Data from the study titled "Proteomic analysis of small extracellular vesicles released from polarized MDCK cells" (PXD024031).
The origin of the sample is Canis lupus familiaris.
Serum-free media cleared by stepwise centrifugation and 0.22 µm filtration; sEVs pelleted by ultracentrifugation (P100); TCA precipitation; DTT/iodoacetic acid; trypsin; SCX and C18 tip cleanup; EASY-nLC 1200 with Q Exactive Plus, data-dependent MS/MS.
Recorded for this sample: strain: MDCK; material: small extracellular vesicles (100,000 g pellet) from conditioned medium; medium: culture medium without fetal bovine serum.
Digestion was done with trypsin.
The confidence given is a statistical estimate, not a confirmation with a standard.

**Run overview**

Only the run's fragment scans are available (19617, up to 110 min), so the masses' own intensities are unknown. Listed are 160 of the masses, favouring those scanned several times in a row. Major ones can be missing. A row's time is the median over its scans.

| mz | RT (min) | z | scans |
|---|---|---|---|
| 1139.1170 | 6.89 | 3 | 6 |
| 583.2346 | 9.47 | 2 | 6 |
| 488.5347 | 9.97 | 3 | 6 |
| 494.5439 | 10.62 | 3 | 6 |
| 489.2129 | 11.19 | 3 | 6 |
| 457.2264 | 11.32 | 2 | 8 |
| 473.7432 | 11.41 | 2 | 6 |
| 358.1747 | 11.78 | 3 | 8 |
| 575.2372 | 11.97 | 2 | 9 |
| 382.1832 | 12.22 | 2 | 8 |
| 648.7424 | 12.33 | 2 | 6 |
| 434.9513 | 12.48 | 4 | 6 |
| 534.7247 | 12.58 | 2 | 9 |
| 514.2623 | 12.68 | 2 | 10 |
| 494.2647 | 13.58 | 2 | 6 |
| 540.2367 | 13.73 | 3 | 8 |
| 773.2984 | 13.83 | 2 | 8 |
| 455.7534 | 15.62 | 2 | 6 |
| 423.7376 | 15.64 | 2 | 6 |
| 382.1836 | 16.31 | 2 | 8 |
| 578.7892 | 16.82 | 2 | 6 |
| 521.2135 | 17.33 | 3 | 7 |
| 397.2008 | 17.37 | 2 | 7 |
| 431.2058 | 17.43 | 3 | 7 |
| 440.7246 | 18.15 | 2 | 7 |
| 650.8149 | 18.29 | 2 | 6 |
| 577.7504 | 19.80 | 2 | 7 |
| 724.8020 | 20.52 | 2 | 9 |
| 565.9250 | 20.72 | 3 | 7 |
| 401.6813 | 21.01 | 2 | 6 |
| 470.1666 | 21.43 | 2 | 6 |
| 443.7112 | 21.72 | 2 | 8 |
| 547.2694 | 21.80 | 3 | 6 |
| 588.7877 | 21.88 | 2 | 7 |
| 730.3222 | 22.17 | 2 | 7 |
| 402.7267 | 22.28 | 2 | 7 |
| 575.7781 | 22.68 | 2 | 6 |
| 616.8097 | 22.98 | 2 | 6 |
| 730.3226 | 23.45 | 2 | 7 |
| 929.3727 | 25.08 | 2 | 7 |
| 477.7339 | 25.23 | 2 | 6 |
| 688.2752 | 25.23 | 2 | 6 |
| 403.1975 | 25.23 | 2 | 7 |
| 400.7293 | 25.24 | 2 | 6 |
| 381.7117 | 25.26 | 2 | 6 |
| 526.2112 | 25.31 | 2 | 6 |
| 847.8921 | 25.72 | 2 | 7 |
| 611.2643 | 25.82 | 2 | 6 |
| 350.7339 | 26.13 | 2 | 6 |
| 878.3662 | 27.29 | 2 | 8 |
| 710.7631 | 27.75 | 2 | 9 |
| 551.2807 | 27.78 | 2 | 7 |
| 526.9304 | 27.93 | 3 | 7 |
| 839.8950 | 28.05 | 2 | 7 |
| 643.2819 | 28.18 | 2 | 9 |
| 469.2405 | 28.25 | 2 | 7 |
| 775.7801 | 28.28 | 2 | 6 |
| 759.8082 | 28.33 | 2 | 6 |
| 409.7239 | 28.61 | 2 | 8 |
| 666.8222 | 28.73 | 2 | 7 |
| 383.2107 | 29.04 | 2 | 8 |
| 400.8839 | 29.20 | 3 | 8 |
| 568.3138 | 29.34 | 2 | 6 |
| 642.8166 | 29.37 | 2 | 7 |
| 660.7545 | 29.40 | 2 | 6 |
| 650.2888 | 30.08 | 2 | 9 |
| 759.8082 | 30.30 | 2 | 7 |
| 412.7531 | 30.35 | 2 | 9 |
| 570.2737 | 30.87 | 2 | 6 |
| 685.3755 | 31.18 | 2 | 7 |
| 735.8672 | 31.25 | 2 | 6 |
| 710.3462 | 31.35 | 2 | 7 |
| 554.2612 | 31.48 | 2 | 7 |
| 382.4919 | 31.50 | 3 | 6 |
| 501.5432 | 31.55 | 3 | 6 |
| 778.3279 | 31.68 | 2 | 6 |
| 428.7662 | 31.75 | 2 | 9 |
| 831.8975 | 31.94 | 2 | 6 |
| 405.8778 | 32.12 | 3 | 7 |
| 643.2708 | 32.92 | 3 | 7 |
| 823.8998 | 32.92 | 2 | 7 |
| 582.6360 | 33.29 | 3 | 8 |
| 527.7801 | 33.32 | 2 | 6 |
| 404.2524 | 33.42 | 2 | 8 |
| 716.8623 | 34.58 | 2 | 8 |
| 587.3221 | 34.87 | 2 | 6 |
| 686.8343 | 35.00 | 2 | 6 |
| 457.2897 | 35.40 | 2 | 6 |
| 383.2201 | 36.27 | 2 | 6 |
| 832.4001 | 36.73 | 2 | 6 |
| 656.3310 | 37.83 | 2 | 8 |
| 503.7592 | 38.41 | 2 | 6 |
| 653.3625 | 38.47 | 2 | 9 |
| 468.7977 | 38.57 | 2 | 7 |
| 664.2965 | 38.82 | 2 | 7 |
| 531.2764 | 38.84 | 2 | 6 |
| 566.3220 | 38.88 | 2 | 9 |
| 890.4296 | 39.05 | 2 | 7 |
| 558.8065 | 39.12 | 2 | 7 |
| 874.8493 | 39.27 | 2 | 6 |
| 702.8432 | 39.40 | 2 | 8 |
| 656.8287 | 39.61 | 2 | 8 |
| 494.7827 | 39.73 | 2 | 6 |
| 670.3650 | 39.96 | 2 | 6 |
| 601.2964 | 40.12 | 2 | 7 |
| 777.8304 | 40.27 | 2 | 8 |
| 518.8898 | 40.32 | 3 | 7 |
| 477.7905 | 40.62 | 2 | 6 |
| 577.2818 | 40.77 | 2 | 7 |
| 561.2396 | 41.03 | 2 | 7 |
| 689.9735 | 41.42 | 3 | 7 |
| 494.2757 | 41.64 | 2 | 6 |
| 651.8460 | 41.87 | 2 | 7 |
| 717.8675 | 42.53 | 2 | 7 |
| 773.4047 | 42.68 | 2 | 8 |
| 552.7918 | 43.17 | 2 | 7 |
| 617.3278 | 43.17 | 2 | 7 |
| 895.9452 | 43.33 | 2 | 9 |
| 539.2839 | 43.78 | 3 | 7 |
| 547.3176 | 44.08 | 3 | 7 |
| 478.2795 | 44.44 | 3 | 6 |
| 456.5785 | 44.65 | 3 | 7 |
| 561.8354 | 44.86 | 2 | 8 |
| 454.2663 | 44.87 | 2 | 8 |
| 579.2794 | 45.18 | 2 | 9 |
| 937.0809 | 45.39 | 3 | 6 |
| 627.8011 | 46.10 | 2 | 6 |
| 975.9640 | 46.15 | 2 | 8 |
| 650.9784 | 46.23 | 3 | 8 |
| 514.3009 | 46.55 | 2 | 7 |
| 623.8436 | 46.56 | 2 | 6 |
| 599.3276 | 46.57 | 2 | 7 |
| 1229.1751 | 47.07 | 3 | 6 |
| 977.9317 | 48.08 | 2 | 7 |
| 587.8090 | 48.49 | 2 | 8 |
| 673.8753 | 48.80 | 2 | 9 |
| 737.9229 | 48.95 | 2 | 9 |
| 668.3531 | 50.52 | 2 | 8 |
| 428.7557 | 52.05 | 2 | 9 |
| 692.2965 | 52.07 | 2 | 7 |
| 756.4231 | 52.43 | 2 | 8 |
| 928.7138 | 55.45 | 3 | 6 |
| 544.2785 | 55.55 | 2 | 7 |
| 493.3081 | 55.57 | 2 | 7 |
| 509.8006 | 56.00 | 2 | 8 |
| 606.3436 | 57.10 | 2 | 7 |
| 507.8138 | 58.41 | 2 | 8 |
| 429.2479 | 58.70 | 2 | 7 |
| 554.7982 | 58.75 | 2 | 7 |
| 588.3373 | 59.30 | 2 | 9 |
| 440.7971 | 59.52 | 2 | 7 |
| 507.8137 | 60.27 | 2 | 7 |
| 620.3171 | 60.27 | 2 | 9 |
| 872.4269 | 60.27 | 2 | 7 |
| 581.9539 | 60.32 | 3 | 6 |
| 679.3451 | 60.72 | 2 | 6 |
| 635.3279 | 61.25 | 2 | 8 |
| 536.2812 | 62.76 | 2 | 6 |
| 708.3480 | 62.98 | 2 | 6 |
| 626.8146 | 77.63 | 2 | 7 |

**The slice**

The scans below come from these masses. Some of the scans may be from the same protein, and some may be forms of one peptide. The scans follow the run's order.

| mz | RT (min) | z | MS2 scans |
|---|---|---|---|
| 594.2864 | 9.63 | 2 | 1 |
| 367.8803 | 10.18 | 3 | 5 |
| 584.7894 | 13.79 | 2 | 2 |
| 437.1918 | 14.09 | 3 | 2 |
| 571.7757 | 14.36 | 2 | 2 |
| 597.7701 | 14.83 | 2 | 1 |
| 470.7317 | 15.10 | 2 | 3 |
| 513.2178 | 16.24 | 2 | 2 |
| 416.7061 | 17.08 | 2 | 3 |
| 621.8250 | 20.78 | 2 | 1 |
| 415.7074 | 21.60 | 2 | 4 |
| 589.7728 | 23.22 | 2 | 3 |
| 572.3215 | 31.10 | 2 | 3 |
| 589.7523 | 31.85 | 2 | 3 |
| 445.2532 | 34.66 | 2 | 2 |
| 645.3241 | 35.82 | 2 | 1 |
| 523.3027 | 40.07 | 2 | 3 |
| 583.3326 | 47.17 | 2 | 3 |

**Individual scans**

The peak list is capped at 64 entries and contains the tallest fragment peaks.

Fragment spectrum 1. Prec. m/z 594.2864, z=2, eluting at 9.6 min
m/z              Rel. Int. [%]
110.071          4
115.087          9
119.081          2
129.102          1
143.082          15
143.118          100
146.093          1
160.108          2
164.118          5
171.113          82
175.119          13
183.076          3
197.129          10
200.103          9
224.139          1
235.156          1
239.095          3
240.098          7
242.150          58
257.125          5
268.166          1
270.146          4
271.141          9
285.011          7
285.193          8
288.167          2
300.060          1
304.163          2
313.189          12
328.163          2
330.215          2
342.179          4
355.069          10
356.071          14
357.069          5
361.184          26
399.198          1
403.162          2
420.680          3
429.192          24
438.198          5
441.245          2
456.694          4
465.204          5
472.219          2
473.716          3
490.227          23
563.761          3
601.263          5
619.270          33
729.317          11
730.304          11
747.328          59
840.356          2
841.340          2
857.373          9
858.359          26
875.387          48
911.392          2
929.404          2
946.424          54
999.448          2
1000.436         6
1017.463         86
Labelled peaks:
| m/z | ion |
|---|---|
| 175.119 | y1 +R |
| 304.163 | y2 +E |
| 361.184 | y3 +G |
| 490.227 | y4 +E |
| 619.270 | y5 +E |
| 747.328 | y6 +Q |
| 875.387 | y7 +Q |
| 438.198 | y7^2 |
| 946.424 | y8 +A |
| 473.716 | y8^2 |
| 1017.463 | y9 +A |
| 171.113 | b2 +AV |
| 242.150 | b3 +A |
| 313.189 | b4 +A |
| 441.245 | b5 +Q |
| 472.219 | y4-18 |
| 601.263 | y5-18 |
| 729.317 | y6-18 |
| 730.304 | y6-17 |
| 857.373 | y7-18 |
| 858.359 | y7-17 |
| 429.192 | y7-18^2 |
| 929.404 | y8-17 |
| 465.204 | y8-17^2 |
| 999.448 | y9-18 |
| 1000.436 | y9-17 |
| 224.139 | b3-18 |
| 143.118 | a2 |
| 285.193 | a4 |
| 115.087 | int. AA-28 |
| 143.082 | int. AA |
| 200.103 | int. AQ |
| 257.125 | int. QQ |
| 271.141 | int. AAQ |
| 328.163 | int. AQQ |
| 399.198 | int. AAQQ |
Sequences that fit:
* AVAAQQEEGER 0.99
Protein: Multimerin-2 (A0A8C0YUV5)

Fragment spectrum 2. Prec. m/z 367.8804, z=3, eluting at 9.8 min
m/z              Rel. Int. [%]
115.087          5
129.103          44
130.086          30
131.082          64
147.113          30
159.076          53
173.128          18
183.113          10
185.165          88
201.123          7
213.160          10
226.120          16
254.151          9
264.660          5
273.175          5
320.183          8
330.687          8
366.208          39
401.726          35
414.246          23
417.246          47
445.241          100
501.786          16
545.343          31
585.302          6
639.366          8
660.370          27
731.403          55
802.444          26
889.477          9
Labelled peaks:
| m/z | ion |
|---|---|
| 147.113 | y1 +K |
| 417.246 | y4 +GNV |
| 545.343 | y5 +K |
| 273.175 | y5^2 |
| 660.370 | y6 +D |
| 330.687 | y6^2 |
| 731.403 | y7 +A |
| 366.208 | y7^2 |
| 802.444 | y8 +A |
| 401.726 | y8^2 |
| 889.477 | y9 +S |
| 445.241 | y9^2 |
| 501.786 | y10^2 +L |
| 213.160 | b2 +VL |
| 129.103 | y1-18 |
| 130.086 | y1-17 |
| 264.660 | y5-17^2 |
| 185.165 | a2 |
| 131.082 | int. SA-28 |
| 159.076 | int. SA |
| 173.128 | int. LS-28 |
| 183.113 | int. LS-18 |
| 201.123 | int. LS |
Sequences that fit:
* VLSAADKGNVK 0.99
Protein: Hemoglobin subunit alpha (HBA, P01966, Bos taurus) (or a close relative), a common contaminant

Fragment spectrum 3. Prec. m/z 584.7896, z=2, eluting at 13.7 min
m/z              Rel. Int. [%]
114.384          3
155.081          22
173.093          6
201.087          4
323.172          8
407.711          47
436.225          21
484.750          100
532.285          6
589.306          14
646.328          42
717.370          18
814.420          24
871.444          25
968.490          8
Labelled peaks:
| m/z | ion |
|---|---|
| 532.285 | y6 |
| 589.306 | y7 +G |
| 646.328 | y8 +G |
| 717.370 | y9 +A |
| 814.420 | y10 +P |
| 407.711 | y10^2 |
| 871.444 | y11 +G |
| 436.225 | y11^2 |
| 968.490 | y12 +P |
| 484.750 | y12^2 |
| 201.087 | b2 +EA |
| 173.093 | a2 |
| 155.081 | int. PG |
| 323.172 | int. APGP |
Sequences that fit:
* EAPGPAGGGGVGSR 0.99
Protein: Telomerase RNA component interacting RNase (TRIR, A0A8C0Z5Z6)

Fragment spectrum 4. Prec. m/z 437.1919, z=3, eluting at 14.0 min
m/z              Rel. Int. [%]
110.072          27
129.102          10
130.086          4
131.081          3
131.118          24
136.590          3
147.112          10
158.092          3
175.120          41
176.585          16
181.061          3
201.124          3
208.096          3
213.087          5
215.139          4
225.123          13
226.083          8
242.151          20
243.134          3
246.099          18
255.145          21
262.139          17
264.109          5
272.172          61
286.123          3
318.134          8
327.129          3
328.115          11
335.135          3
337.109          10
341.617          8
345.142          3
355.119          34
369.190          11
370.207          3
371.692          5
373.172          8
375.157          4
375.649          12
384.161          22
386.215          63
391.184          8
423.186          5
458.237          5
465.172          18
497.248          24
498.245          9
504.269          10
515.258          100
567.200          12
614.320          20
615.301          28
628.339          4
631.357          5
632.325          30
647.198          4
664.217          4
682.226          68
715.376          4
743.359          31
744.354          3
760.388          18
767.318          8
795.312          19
Labelled peaks:
| m/z | ion |
|---|---|
| 175.120 | y1 +R |
| 272.172 | y2 +P |
| 136.590 | y2^2 |
| 386.215 | y3 +N |
| 515.258 | y4 +E |
| 628.339 | y5 +I |
| 355.119 | b3 +GC[+57.0215]H |
| 567.200 | b5 +PD |
| 682.226 | b6 +D |
| 341.617 | b6^2 |
| 795.312 | b7 +I |
| 158.092 | y1-17 |
| 255.145 | y2-17 |
| 369.190 | y3-17 |
| 497.248 | y4-18 |
| 337.109 | b3-18 |
| 664.217 | b6-18 |
| 767.318 | a7 |
| 213.087 | int. PD |
| 215.139 | int. IE-28 |
| 225.123 | int. IE-18 |
| 243.134 | int. IE |
| 328.115 | int. PDD |
| 465.172 | int. HPDD |
| 110.072 | imm(H) |
Sequences that fit:
* GC[+57.0215]HPDDIENPR 0.99
Protein: Integrin beta (ITGB1, A0A8C0Q2F0)
Another precursor seems to contribute: LQQLEDK [z=2] - y1 147.112, b2 242.151, y2 262.139, b3 370.207, y3 391.184, y4 504.269, y5 632.325, y6 760.388

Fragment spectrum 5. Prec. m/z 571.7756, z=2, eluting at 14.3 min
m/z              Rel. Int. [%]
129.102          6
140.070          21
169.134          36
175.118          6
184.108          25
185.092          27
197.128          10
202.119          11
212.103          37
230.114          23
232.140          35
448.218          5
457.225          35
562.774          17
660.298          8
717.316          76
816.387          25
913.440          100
Labelled peaks:
| m/z | ion |
|---|---|
| 175.118 | y1 +R |
| 232.140 | y2 +G |
| 660.298 | y6 |
| 717.316 | y7 +G |
| 816.387 | y8 +V |
| 913.440 | y9 +P |
| 457.225 | y9^2 |
| 230.114 | b2 +QT |
| 448.218 | y9-18^2 |
| 212.103 | b2-18 |
| 202.119 | a2 |
| 562.774 | precursor-18^2 |
| 169.134 | int. PV-28 |
| 185.092 | int. SP |
| 197.128 | int. PV |
Sequences that fit:
* QTPVGSPEDGR 0.99
Protein: Multimerin-2 (A0A8C0YUV5)

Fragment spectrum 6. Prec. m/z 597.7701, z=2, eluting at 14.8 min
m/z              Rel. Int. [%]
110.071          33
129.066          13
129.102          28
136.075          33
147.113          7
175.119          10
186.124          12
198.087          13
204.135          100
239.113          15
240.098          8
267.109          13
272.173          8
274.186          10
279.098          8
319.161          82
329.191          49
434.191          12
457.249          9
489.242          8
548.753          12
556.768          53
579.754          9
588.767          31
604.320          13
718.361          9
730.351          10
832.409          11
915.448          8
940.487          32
Labelled peaks:
| m/z | ion |
|---|---|
| 175.119 | y1 +R |
| 272.173 | y2 +P |
| 329.191 | y3 +G |
| 457.249 | y4 +Q |
| 604.320 | y5 +F |
| 718.361 | y6 +N |
| 832.409 | y7 +N |
| 915.448 | y8-64 |
| 198.087 | b2-18 |
| 588.767 | precursor-18^2 |
Sequences that fit:
* QSM[+15.9949]NNFQGPR 0.99
Protein: Pro-adrenomedullin (ADM, O77559)

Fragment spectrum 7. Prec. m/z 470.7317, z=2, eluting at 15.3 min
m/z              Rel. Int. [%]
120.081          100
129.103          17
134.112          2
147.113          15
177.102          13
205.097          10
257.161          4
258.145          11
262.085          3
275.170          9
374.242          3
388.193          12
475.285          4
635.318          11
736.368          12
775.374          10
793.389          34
Labelled peaks:
| m/z | ion |
|---|---|
| 147.113 | y1 +K |
| 275.170 | y2 +Q |
| 374.242 | y3 +V |
| 475.285 | y4 +T |
| 635.318 | y5 +C[+57.0215] |
| 736.368 | y6 +T |
| 793.389 | y7 +G |
| 205.097 | b2 +FG |
| 129.103 | y1-18 |
| 257.161 | y2-18 |
| 258.145 | y2-17 |
| 775.374 | y7-18 |
| 388.193 | y7-18^2 |
| 177.102 | a2 |
| 262.085 | int. TC[+57.0215] |
| 120.081 | imm(F) |
Sequences that fit:
* FGTC[+57.0215]TVQK 0.99
Protein: Pro-adrenomedullin (ADM, O77559)

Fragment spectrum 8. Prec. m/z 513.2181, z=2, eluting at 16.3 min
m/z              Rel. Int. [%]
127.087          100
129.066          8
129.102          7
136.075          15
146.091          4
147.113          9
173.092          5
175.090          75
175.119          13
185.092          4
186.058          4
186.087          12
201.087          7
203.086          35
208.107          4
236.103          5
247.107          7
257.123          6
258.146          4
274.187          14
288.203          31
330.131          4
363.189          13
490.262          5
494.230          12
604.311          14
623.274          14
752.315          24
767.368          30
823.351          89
Labelled peaks:
| m/z | ion |
|---|---|
| 147.113 | y1 +K |
| 363.189 | y3 +SE |
| 494.230 | y4 +M |
| 623.274 | y5 +E |
| 752.315 | y6 +E |
| 823.351 | y7 +A |
| 203.086 | b2 +AM |
| 129.102 | y1-18 |
| 258.146 | y2-18 |
| 175.090 | a2 |
| 173.092 | int. AE-28 |
| 201.087 | int. AE |
| 330.131 | int. AEE |
Sequences that fit:
* AMAEEMSEK 0.99
Protein: Caveolin-1 (CAV1, P33724)

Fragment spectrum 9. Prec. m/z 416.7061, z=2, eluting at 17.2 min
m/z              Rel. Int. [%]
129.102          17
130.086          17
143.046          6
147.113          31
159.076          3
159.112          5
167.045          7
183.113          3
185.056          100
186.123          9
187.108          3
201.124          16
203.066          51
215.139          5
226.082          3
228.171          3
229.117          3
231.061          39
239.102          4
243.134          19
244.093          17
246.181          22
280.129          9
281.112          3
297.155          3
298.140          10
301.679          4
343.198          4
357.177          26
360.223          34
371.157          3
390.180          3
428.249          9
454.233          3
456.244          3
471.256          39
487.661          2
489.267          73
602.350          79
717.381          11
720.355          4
Labelled peaks:
| m/z | ion |
|---|---|
| 147.113 | y1 +K |
| 246.181 | y2 +V |
| 360.223 | y3 +N |
| 489.267 | y4 +E |
| 602.350 | y5 +L |
| 301.679 | y5^2 |
| 717.381 | y6 +D |
| 231.061 | b2 +DD |
| 129.102 | y1-18 |
| 130.086 | y1-17 |
| 228.171 | y2-18 |
| 343.198 | y3-17 |
| 471.256 | y4-18 |
| 203.066 | a2 |
| 201.124 | int. DL-28 |
| 215.139 | int. LE-28 |
| 226.082 | int. EN-18 |
| 229.117 | int. DL |
| 243.134 | int. LE |
| 244.093 | int. EN |
| 357.177 | int. LEN |
| 456.244 | int. LENV |
Sequences that fit:
* DDLENVK 0.99
Protein: Integrin beta (ITGB1, A0A8C0Q2F0)

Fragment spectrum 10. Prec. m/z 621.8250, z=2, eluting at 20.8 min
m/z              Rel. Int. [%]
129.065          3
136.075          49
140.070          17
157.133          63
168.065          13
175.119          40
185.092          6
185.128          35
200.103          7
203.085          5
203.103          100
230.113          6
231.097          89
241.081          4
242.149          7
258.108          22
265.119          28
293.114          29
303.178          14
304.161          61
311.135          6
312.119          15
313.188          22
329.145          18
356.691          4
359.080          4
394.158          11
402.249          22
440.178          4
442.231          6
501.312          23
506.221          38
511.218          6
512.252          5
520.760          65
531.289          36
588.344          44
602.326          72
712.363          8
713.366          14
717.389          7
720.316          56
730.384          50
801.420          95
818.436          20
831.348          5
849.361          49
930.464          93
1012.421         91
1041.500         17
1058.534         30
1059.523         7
Labelled peaks:
| m/z | ion |
|---|---|
| 175.119 | y1 +R |
| 303.178 | y2 +Q |
| 402.249 | y3 +V |
| 531.289 | y4 +E |
| 602.326 | y5 +A |
| 730.384 | y6 +Q |
| 801.420 | y7 +A |
| 930.464 | y8 +E |
| 1058.534 | y9 +Q |
| 185.128 | b2 +AL |
| 313.188 | b3 +Q |
| 442.231 | b4 +E |
| 712.363 | b7 +AQA |
| 356.691 | y6-18^2 |
| 1041.500 | y9-17 |
| 520.760 | y9-18^2 |
| 157.133 | a2 |
| 200.103 | int. AQ |
| 230.113 | int. QE-28 |
| 242.149 | int. LQ |
| 258.108 | int. QE |
| 311.135 | int. QEA-18 |
| 329.145 | int. QEA |
Sequences that fit:
* ALQEAQAEVQR 0.99
Protein: Multimerin-2 (A0A8C0YUV5)
Another precursor seems to contribute: TEYEVDSDER [z=2] - b2 231.097, y2 304.161, b3 394.158, y4 506.221, y6 720.316, y7 849.361, y8 1012.421

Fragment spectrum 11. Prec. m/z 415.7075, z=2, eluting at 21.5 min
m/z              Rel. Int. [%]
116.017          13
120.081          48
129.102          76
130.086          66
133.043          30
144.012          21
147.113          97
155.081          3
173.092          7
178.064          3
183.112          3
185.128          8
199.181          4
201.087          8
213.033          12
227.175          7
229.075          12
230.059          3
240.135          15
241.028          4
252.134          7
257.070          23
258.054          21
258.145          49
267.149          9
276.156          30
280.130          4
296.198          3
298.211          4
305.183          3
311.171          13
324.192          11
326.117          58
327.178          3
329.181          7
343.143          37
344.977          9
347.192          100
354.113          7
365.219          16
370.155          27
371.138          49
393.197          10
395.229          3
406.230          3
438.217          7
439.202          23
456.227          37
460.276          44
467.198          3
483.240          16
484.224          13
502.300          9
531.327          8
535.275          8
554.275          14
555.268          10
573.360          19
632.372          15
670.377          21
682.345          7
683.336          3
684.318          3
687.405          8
Labelled peaks:
| m/z | ion |
|---|---|
| 147.113 | y1 +K |
| 276.156 | y2 +E |
| 347.192 | y3 +A |
| 460.276 | y4 +L |
| 573.360 | y5 +L |
| 687.405 | y6 +N |
| 258.054 | b2 +C[+39.9949]N |
| 371.138 | b3 +L |
| 484.224 | b4 +L |
| 129.102 | y1-18 |
| 130.086 | y1-17 |
| 258.145 | y2-18 |
| 329.181 | y3-18 |
| 670.377 | y6-17 |
| 241.028 | b2-17 |
| 354.113 | b3-17 |
| 467.198 | b4-17 |
| 116.017 | a1 |
| 230.059 | a2 |
| 343.143 | a3 |
| 456.227 | a4 |
| 173.092 | int. AE-28 |
| 185.128 | int. LA |
| 199.181 | int. LL-28 |
| 201.087 | int. AE |
| 227.175 | int. LL |
| 298.211 | int. LLA |
Sequences that fit:
* C[+39.9949]NLLAEK 0.90
Protein: Alpha-2-HS-glycoprotein (AHSG, P12763, Bos taurus), a common contaminant

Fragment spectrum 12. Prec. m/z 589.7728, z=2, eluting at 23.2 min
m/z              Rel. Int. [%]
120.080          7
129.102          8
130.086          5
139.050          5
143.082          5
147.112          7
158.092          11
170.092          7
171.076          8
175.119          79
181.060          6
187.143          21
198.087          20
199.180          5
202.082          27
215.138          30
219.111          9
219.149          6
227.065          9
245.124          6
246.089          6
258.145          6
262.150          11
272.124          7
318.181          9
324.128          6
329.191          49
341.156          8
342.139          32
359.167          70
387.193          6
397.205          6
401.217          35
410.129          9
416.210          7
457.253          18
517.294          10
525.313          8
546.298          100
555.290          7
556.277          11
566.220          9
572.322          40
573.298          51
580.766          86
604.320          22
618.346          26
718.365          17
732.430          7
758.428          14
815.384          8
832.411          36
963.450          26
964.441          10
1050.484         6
Compared with scan 6, the neutral mass is about 15.99 Da lighter. Recurring here: scan 6's y1, y3, y4, y5, y6 and y7.
Labelled peaks:
| m/z | ion |
|---|---|
| 175.119 | y1 +R |
| 329.191 | y3 +GP |
| 457.253 | y4 +Q |
| 604.320 | y5 +F |
| 718.365 | y6 +N |
| 832.411 | y7 +N |
| 963.450 | y8 +M |
| 1050.484 | y9 +S |
| 158.092 | y1-17 |
| 815.384 | y7-17 |
| 198.087 | b2-18 |
| 580.766 | precursor-18^2 |
| 120.080 | imm(F) |
Sequences that fit:
* QSMNNFQGPR 0.99
Protein: Pro-adrenomedullin (ADM, O77559)

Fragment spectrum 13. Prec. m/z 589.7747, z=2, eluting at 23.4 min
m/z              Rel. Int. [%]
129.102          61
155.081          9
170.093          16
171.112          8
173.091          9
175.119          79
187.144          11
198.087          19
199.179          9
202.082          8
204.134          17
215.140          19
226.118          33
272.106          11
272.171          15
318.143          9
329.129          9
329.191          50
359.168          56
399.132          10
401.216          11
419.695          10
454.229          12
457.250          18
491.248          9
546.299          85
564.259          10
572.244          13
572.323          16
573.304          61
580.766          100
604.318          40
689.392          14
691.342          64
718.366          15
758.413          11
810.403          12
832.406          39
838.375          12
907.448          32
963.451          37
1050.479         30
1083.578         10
Same precursor as scan 12 and at about the same time. Shared peaks include that scan's y1, y3, y4, y5, y6, y7, y8 and y9.
Labelled peaks:
| m/z | ion |
|---|---|
| 175.119 | y1 +R |
| 272.171 | y2 +P |
| 329.191 | y3 +G |
| 457.250 | y4 +Q |
| 604.318 | y5 +F |
| 718.366 | y6 +N |
| 832.406 | y7 +N |
| 963.451 | y8 +M |
| 1050.479 | y9 +S |
| 198.087 | b2-18 |
| 329.129 | b3-18 |
| 580.766 | precursor-18^2 |
| 155.081 | int. GP |
Sequences that fit:
* QSMNNFQGPR 0.99
Protein: Pro-adrenomedullin (ADM, O77559)

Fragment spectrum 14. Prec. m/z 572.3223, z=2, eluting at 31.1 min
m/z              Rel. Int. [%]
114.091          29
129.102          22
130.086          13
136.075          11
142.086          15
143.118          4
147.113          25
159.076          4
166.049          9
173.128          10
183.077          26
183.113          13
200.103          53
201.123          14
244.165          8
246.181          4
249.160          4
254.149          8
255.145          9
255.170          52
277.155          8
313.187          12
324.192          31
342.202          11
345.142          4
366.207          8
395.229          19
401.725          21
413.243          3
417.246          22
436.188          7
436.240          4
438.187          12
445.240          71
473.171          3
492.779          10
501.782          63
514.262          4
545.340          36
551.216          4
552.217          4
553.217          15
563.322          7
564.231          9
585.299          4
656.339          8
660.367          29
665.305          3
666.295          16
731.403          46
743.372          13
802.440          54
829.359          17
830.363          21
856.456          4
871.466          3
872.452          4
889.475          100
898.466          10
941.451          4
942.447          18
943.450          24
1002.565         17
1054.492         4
Relative to scan 2, this peptide measures about 42.01 Da heavier. Shared peaks include that scan's y6, y7, y7^2, y8, y8^2, y9, y9^2 and y10^2. Moved by the same mass: scan 2's b2 to 255.170.
Labelled peaks:
| m/z | ion |
|---|---|
| 147.113 | y1 +K |
| 246.181 | y2 +V |
| 417.246 | y4 +GN |
| 545.340 | y5 +K |
| 660.367 | y6 +D |
| 731.403 | y7 +A |
| 366.207 | y7^2 |
| 802.440 | y8 +A |
| 401.725 | y8^2 |
| 889.475 | y9 +S |
| 445.240 | y9^2 |
| 1002.565 | y10 +L |
| 501.782 | y10^2 |
| 142.086 | b1 +[+42.0106]-V |
| 255.170 | b2 +L |
| 342.202 | b3 +S |
| 413.243 | b4 +A |
| 898.466 | b9 |
| 129.102 | y1-18 |
| 130.086 | y1-17 |
| 871.466 | y9-18 |
| 872.452 | y9-17 |
| 436.240 | y9-18^2 |
| 492.779 | y10-18^2 |
| 324.192 | b3-18 |
| 395.229 | b4-18 |
| 114.091 | a1 |
| 159.076 | int. SA |
| 173.128 | int. LS-28 |
| 183.113 | int. LS-18 |
| 201.123 | int. LS |
| 345.142 | int. SAAD |
Sequences that fit:
* [+42.0106]-VLSAADKGNVK 0.99
Protein: Hemoglobin subunit alpha (HBA, P01966, Bos taurus) (or a close relative), a common contaminant

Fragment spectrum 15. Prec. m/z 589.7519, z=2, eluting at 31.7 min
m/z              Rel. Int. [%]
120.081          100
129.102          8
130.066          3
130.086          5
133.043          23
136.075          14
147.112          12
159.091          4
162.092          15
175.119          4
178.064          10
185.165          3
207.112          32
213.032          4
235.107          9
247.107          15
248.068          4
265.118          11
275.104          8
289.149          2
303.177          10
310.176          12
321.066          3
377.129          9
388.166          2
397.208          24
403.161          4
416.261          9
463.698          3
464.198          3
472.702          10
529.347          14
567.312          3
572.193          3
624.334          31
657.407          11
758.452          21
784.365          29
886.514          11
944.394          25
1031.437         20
Labelled peaks:
| m/z | ion |
|---|---|
| 147.112 | y1 +K |
| 310.176 | y2 +Y |
| 397.208 | y3 +S |
| 567.312 | y5 +GI |
| 624.334 | y6 +G |
| 784.365 | y7 +C[+57.0215] |
| 944.394 | y8 +C[+57.0215] |
| 472.702 | y8^2 |
| 235.107 | b2 +FS |
| 129.102 | y1-18 |
| 130.086 | y1-17 |
| 463.698 | y8-18^2 |
| 377.129 | b3-18 |
| 207.112 | a2 |
| 248.068 | int. SC[+57.0215] |
| 321.066 | int. C[+57.0215]C[+57.0215] |
| 388.166 | int. C[+57.0215]GGI |
| 120.081 | imm(F) |
| 133.043 | imm(C(cam)) |
| 136.075 | imm(Y) |
| 464.198 | y8-18^2 M+1 |
Sequences that fit:
* FSC[+57.0215]C[+57.0215]GGISYK 0.99
Protein: Tetraspanin-33 (A0A8C0S6U9)

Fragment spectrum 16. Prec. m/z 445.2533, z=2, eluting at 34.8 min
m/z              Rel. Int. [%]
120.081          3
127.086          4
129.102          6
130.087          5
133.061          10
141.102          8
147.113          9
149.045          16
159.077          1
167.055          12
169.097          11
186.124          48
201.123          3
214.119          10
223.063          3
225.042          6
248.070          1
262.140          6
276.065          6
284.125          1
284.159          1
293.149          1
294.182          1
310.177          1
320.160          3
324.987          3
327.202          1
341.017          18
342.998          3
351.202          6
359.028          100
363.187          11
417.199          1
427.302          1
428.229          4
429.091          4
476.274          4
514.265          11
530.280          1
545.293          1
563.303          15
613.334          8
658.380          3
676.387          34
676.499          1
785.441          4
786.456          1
Labelled peaks:
| m/z | ion |
|---|---|
| 147.113 | y1 +K |
| 262.140 | y2 +D |
| 363.187 | y3 +T |
| 476.274 | y4 +L |
| 563.303 | y5 +S |
| 676.387 | y6 +L |
| 214.119 | b2 +NV |
| 327.202 | b3 +L |
| 129.102 | y1-18 |
| 130.087 | y1-17 |
| 545.293 | y5-18 |
| 658.380 | y6-18 |
| 310.177 | b3-17 |
| 186.124 | a2 |
| 417.199 | int. SLTD |
Sequences that fit:
* NVLSLTDK 0.99
Protein: Integrin beta (ITGB1, A0A8C0Q2F0)

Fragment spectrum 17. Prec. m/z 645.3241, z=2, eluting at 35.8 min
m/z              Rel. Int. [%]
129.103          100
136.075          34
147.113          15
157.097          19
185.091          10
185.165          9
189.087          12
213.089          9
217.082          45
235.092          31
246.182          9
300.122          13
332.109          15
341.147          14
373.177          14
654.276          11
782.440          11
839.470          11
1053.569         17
Labelled peaks: none
Sequences that fit: unidentified

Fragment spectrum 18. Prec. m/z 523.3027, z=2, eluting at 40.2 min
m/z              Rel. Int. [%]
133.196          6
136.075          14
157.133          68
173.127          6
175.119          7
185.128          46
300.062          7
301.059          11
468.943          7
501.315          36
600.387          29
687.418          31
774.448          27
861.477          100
Labelled peaks:
| m/z | ion |
|---|---|
| 175.119 | y1 +R |
| 501.315 | y5 |
| 600.387 | y6 +V |
| 687.418 | y7 +S |
| 774.448 | y8 +S |
| 861.477 | y9 +S |
| 185.128 | b2 +AL |
| 157.133 | a2 |
Sequences that fit:
* ALSSSVAALAR 0.99
Protein: Multimerin-2 (A0A8C0YUV5)

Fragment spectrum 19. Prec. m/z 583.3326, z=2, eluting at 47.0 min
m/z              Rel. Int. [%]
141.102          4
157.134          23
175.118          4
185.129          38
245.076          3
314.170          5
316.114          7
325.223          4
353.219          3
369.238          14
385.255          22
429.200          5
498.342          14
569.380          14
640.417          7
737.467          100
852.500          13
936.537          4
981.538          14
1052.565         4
Labelled peaks:
| m/z | ion |
|---|---|
| 175.118 | y1 +R |
| 385.255 | y3 +PL |
| 498.342 | y4 +L |
| 569.380 | y5 +A |
| 640.417 | y6 +A |
| 737.467 | y7 +P |
| 369.238 | y7^2 |
| 852.500 | y8 +D |
| 981.538 | y9 +E |
| 1052.565 | y10 +A |
| 185.129 | b2 +LA |
| 314.170 | b3 +E |
| 429.200 | b4 +D |
| 157.134 | a2 |
| 245.076 | int. ED |
| 316.114 | int. AED |
| 353.219 | int. PAAL |
Sequences that fit:
* LAEDPAALPLR 0.99
Protein: Multimerin-2 (A0A8C0YUV5)

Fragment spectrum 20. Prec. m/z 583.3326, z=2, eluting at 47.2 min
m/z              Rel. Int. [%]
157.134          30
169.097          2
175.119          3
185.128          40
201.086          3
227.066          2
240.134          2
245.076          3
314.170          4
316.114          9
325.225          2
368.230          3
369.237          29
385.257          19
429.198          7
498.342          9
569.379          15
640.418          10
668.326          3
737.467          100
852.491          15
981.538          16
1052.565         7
The same precursor as scan 19 and at about the same time. Recurring here: scan 19's y4, y5, y6, y7, y7^2, y8, y9 and y10.
Labelled peaks:
| m/z | ion |
|---|---|
| 175.119 | y1 +R |
| 385.257 | y3 +PL |
| 498.342 | y4 +L |
| 569.379 | y5 +A |
| 640.418 | y6 +A |
| 737.467 | y7 +P |
| 369.237 | y7^2 |
| 852.491 | y8 +D |
| 981.538 | y9 +E |
| 1052.565 | y10 +A |
| 185.128 | b2 +LA |
| 314.170 | b3 +E |
| 429.198 | b4 +D |
| 668.326 | b7 +PAA |
| 368.230 | y3-17 |
| 157.134 | a2 |
| 169.097 | int. PA |
| 201.086 | int. AE |
| 227.066 | int. ED-18 |
| 240.134 | int. PAA |
| 245.076 | int. ED |
| 316.114 | int. AED |
Sequences that fit:
* LAEDPAALPLR 0.99
Protein: Multimerin-2 (A0A8C0YUV5)

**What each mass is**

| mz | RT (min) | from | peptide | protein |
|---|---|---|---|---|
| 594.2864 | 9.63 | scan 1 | AVAAQQEEGER | Multimerin-2 (A0A8C0YUV5) |
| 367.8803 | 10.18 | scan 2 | VLSAADKGNVK | HBA of Bos taurus (or a close relative), a contaminant |
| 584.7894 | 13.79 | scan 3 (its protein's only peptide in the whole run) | EAPGPAGGGGVGSR | TRIR (rests on one peptide) |
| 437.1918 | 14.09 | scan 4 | GC[+57.0215]HPDDIENPR | ITGB1 |
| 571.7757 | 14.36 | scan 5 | QTPVGSPEDGR | Multimerin-2 (A0A8C0YUV5) |
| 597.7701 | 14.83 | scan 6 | QSM[+15.9949]NNFQGPR | ADM |
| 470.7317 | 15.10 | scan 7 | FGTC[+57.0215]TVQK | ADM |
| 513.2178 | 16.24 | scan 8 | AMAEEMSEK | CAV1 |
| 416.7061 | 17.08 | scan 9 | DDLENVK | ITGB1 |
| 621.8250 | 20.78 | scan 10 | ALQEAQAEVQR | Multimerin-2 (A0A8C0YUV5) |
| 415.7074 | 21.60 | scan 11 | C[+39.9949]NLLAEK | AHSG of Bos taurus, a contaminant |
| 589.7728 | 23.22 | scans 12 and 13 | QSMNNFQGPR | ADM |
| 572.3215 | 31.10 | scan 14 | [+42.0106]-VLSAADKGNVK | HBA of Bos taurus (or a close relative), a contaminant |
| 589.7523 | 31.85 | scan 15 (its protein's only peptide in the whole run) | FSC[+57.0215]C[+57.0215]GGISYK | Tetraspanin-33 (A0A8C0S6U9) (rests on one peptide) |
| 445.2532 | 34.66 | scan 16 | NVLSLTDK | ITGB1 |
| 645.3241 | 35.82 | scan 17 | unknown | - |
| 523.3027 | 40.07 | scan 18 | ALSSSVAALAR | Multimerin-2 (A0A8C0YUV5) |
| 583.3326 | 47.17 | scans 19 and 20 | LAEDPAALPLR | Multimerin-2 (A0A8C0YUV5) |

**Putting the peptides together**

- Scans 1, 5, 10, 18, 19 and 20: 5 peptides of Multimerin-2 (A0A8C0YUV5). These scans cover residues 589-610, 631-641, 676-686 and 912-922 of its 968 residues.
- Scans 4, 9 and 16: 3 peptides of Integrin beta (ITGB1, A0A8C0Q2F0). These scans cover residues 17-27, 100-106 and 164-171 of its 741 residues.
- Scans 6, 7, 12 and 13: 2 peptides of Pro-adrenomedullin (ADM, O77559). These scans cover residues 97-106 and 112-119 of its 188 residues.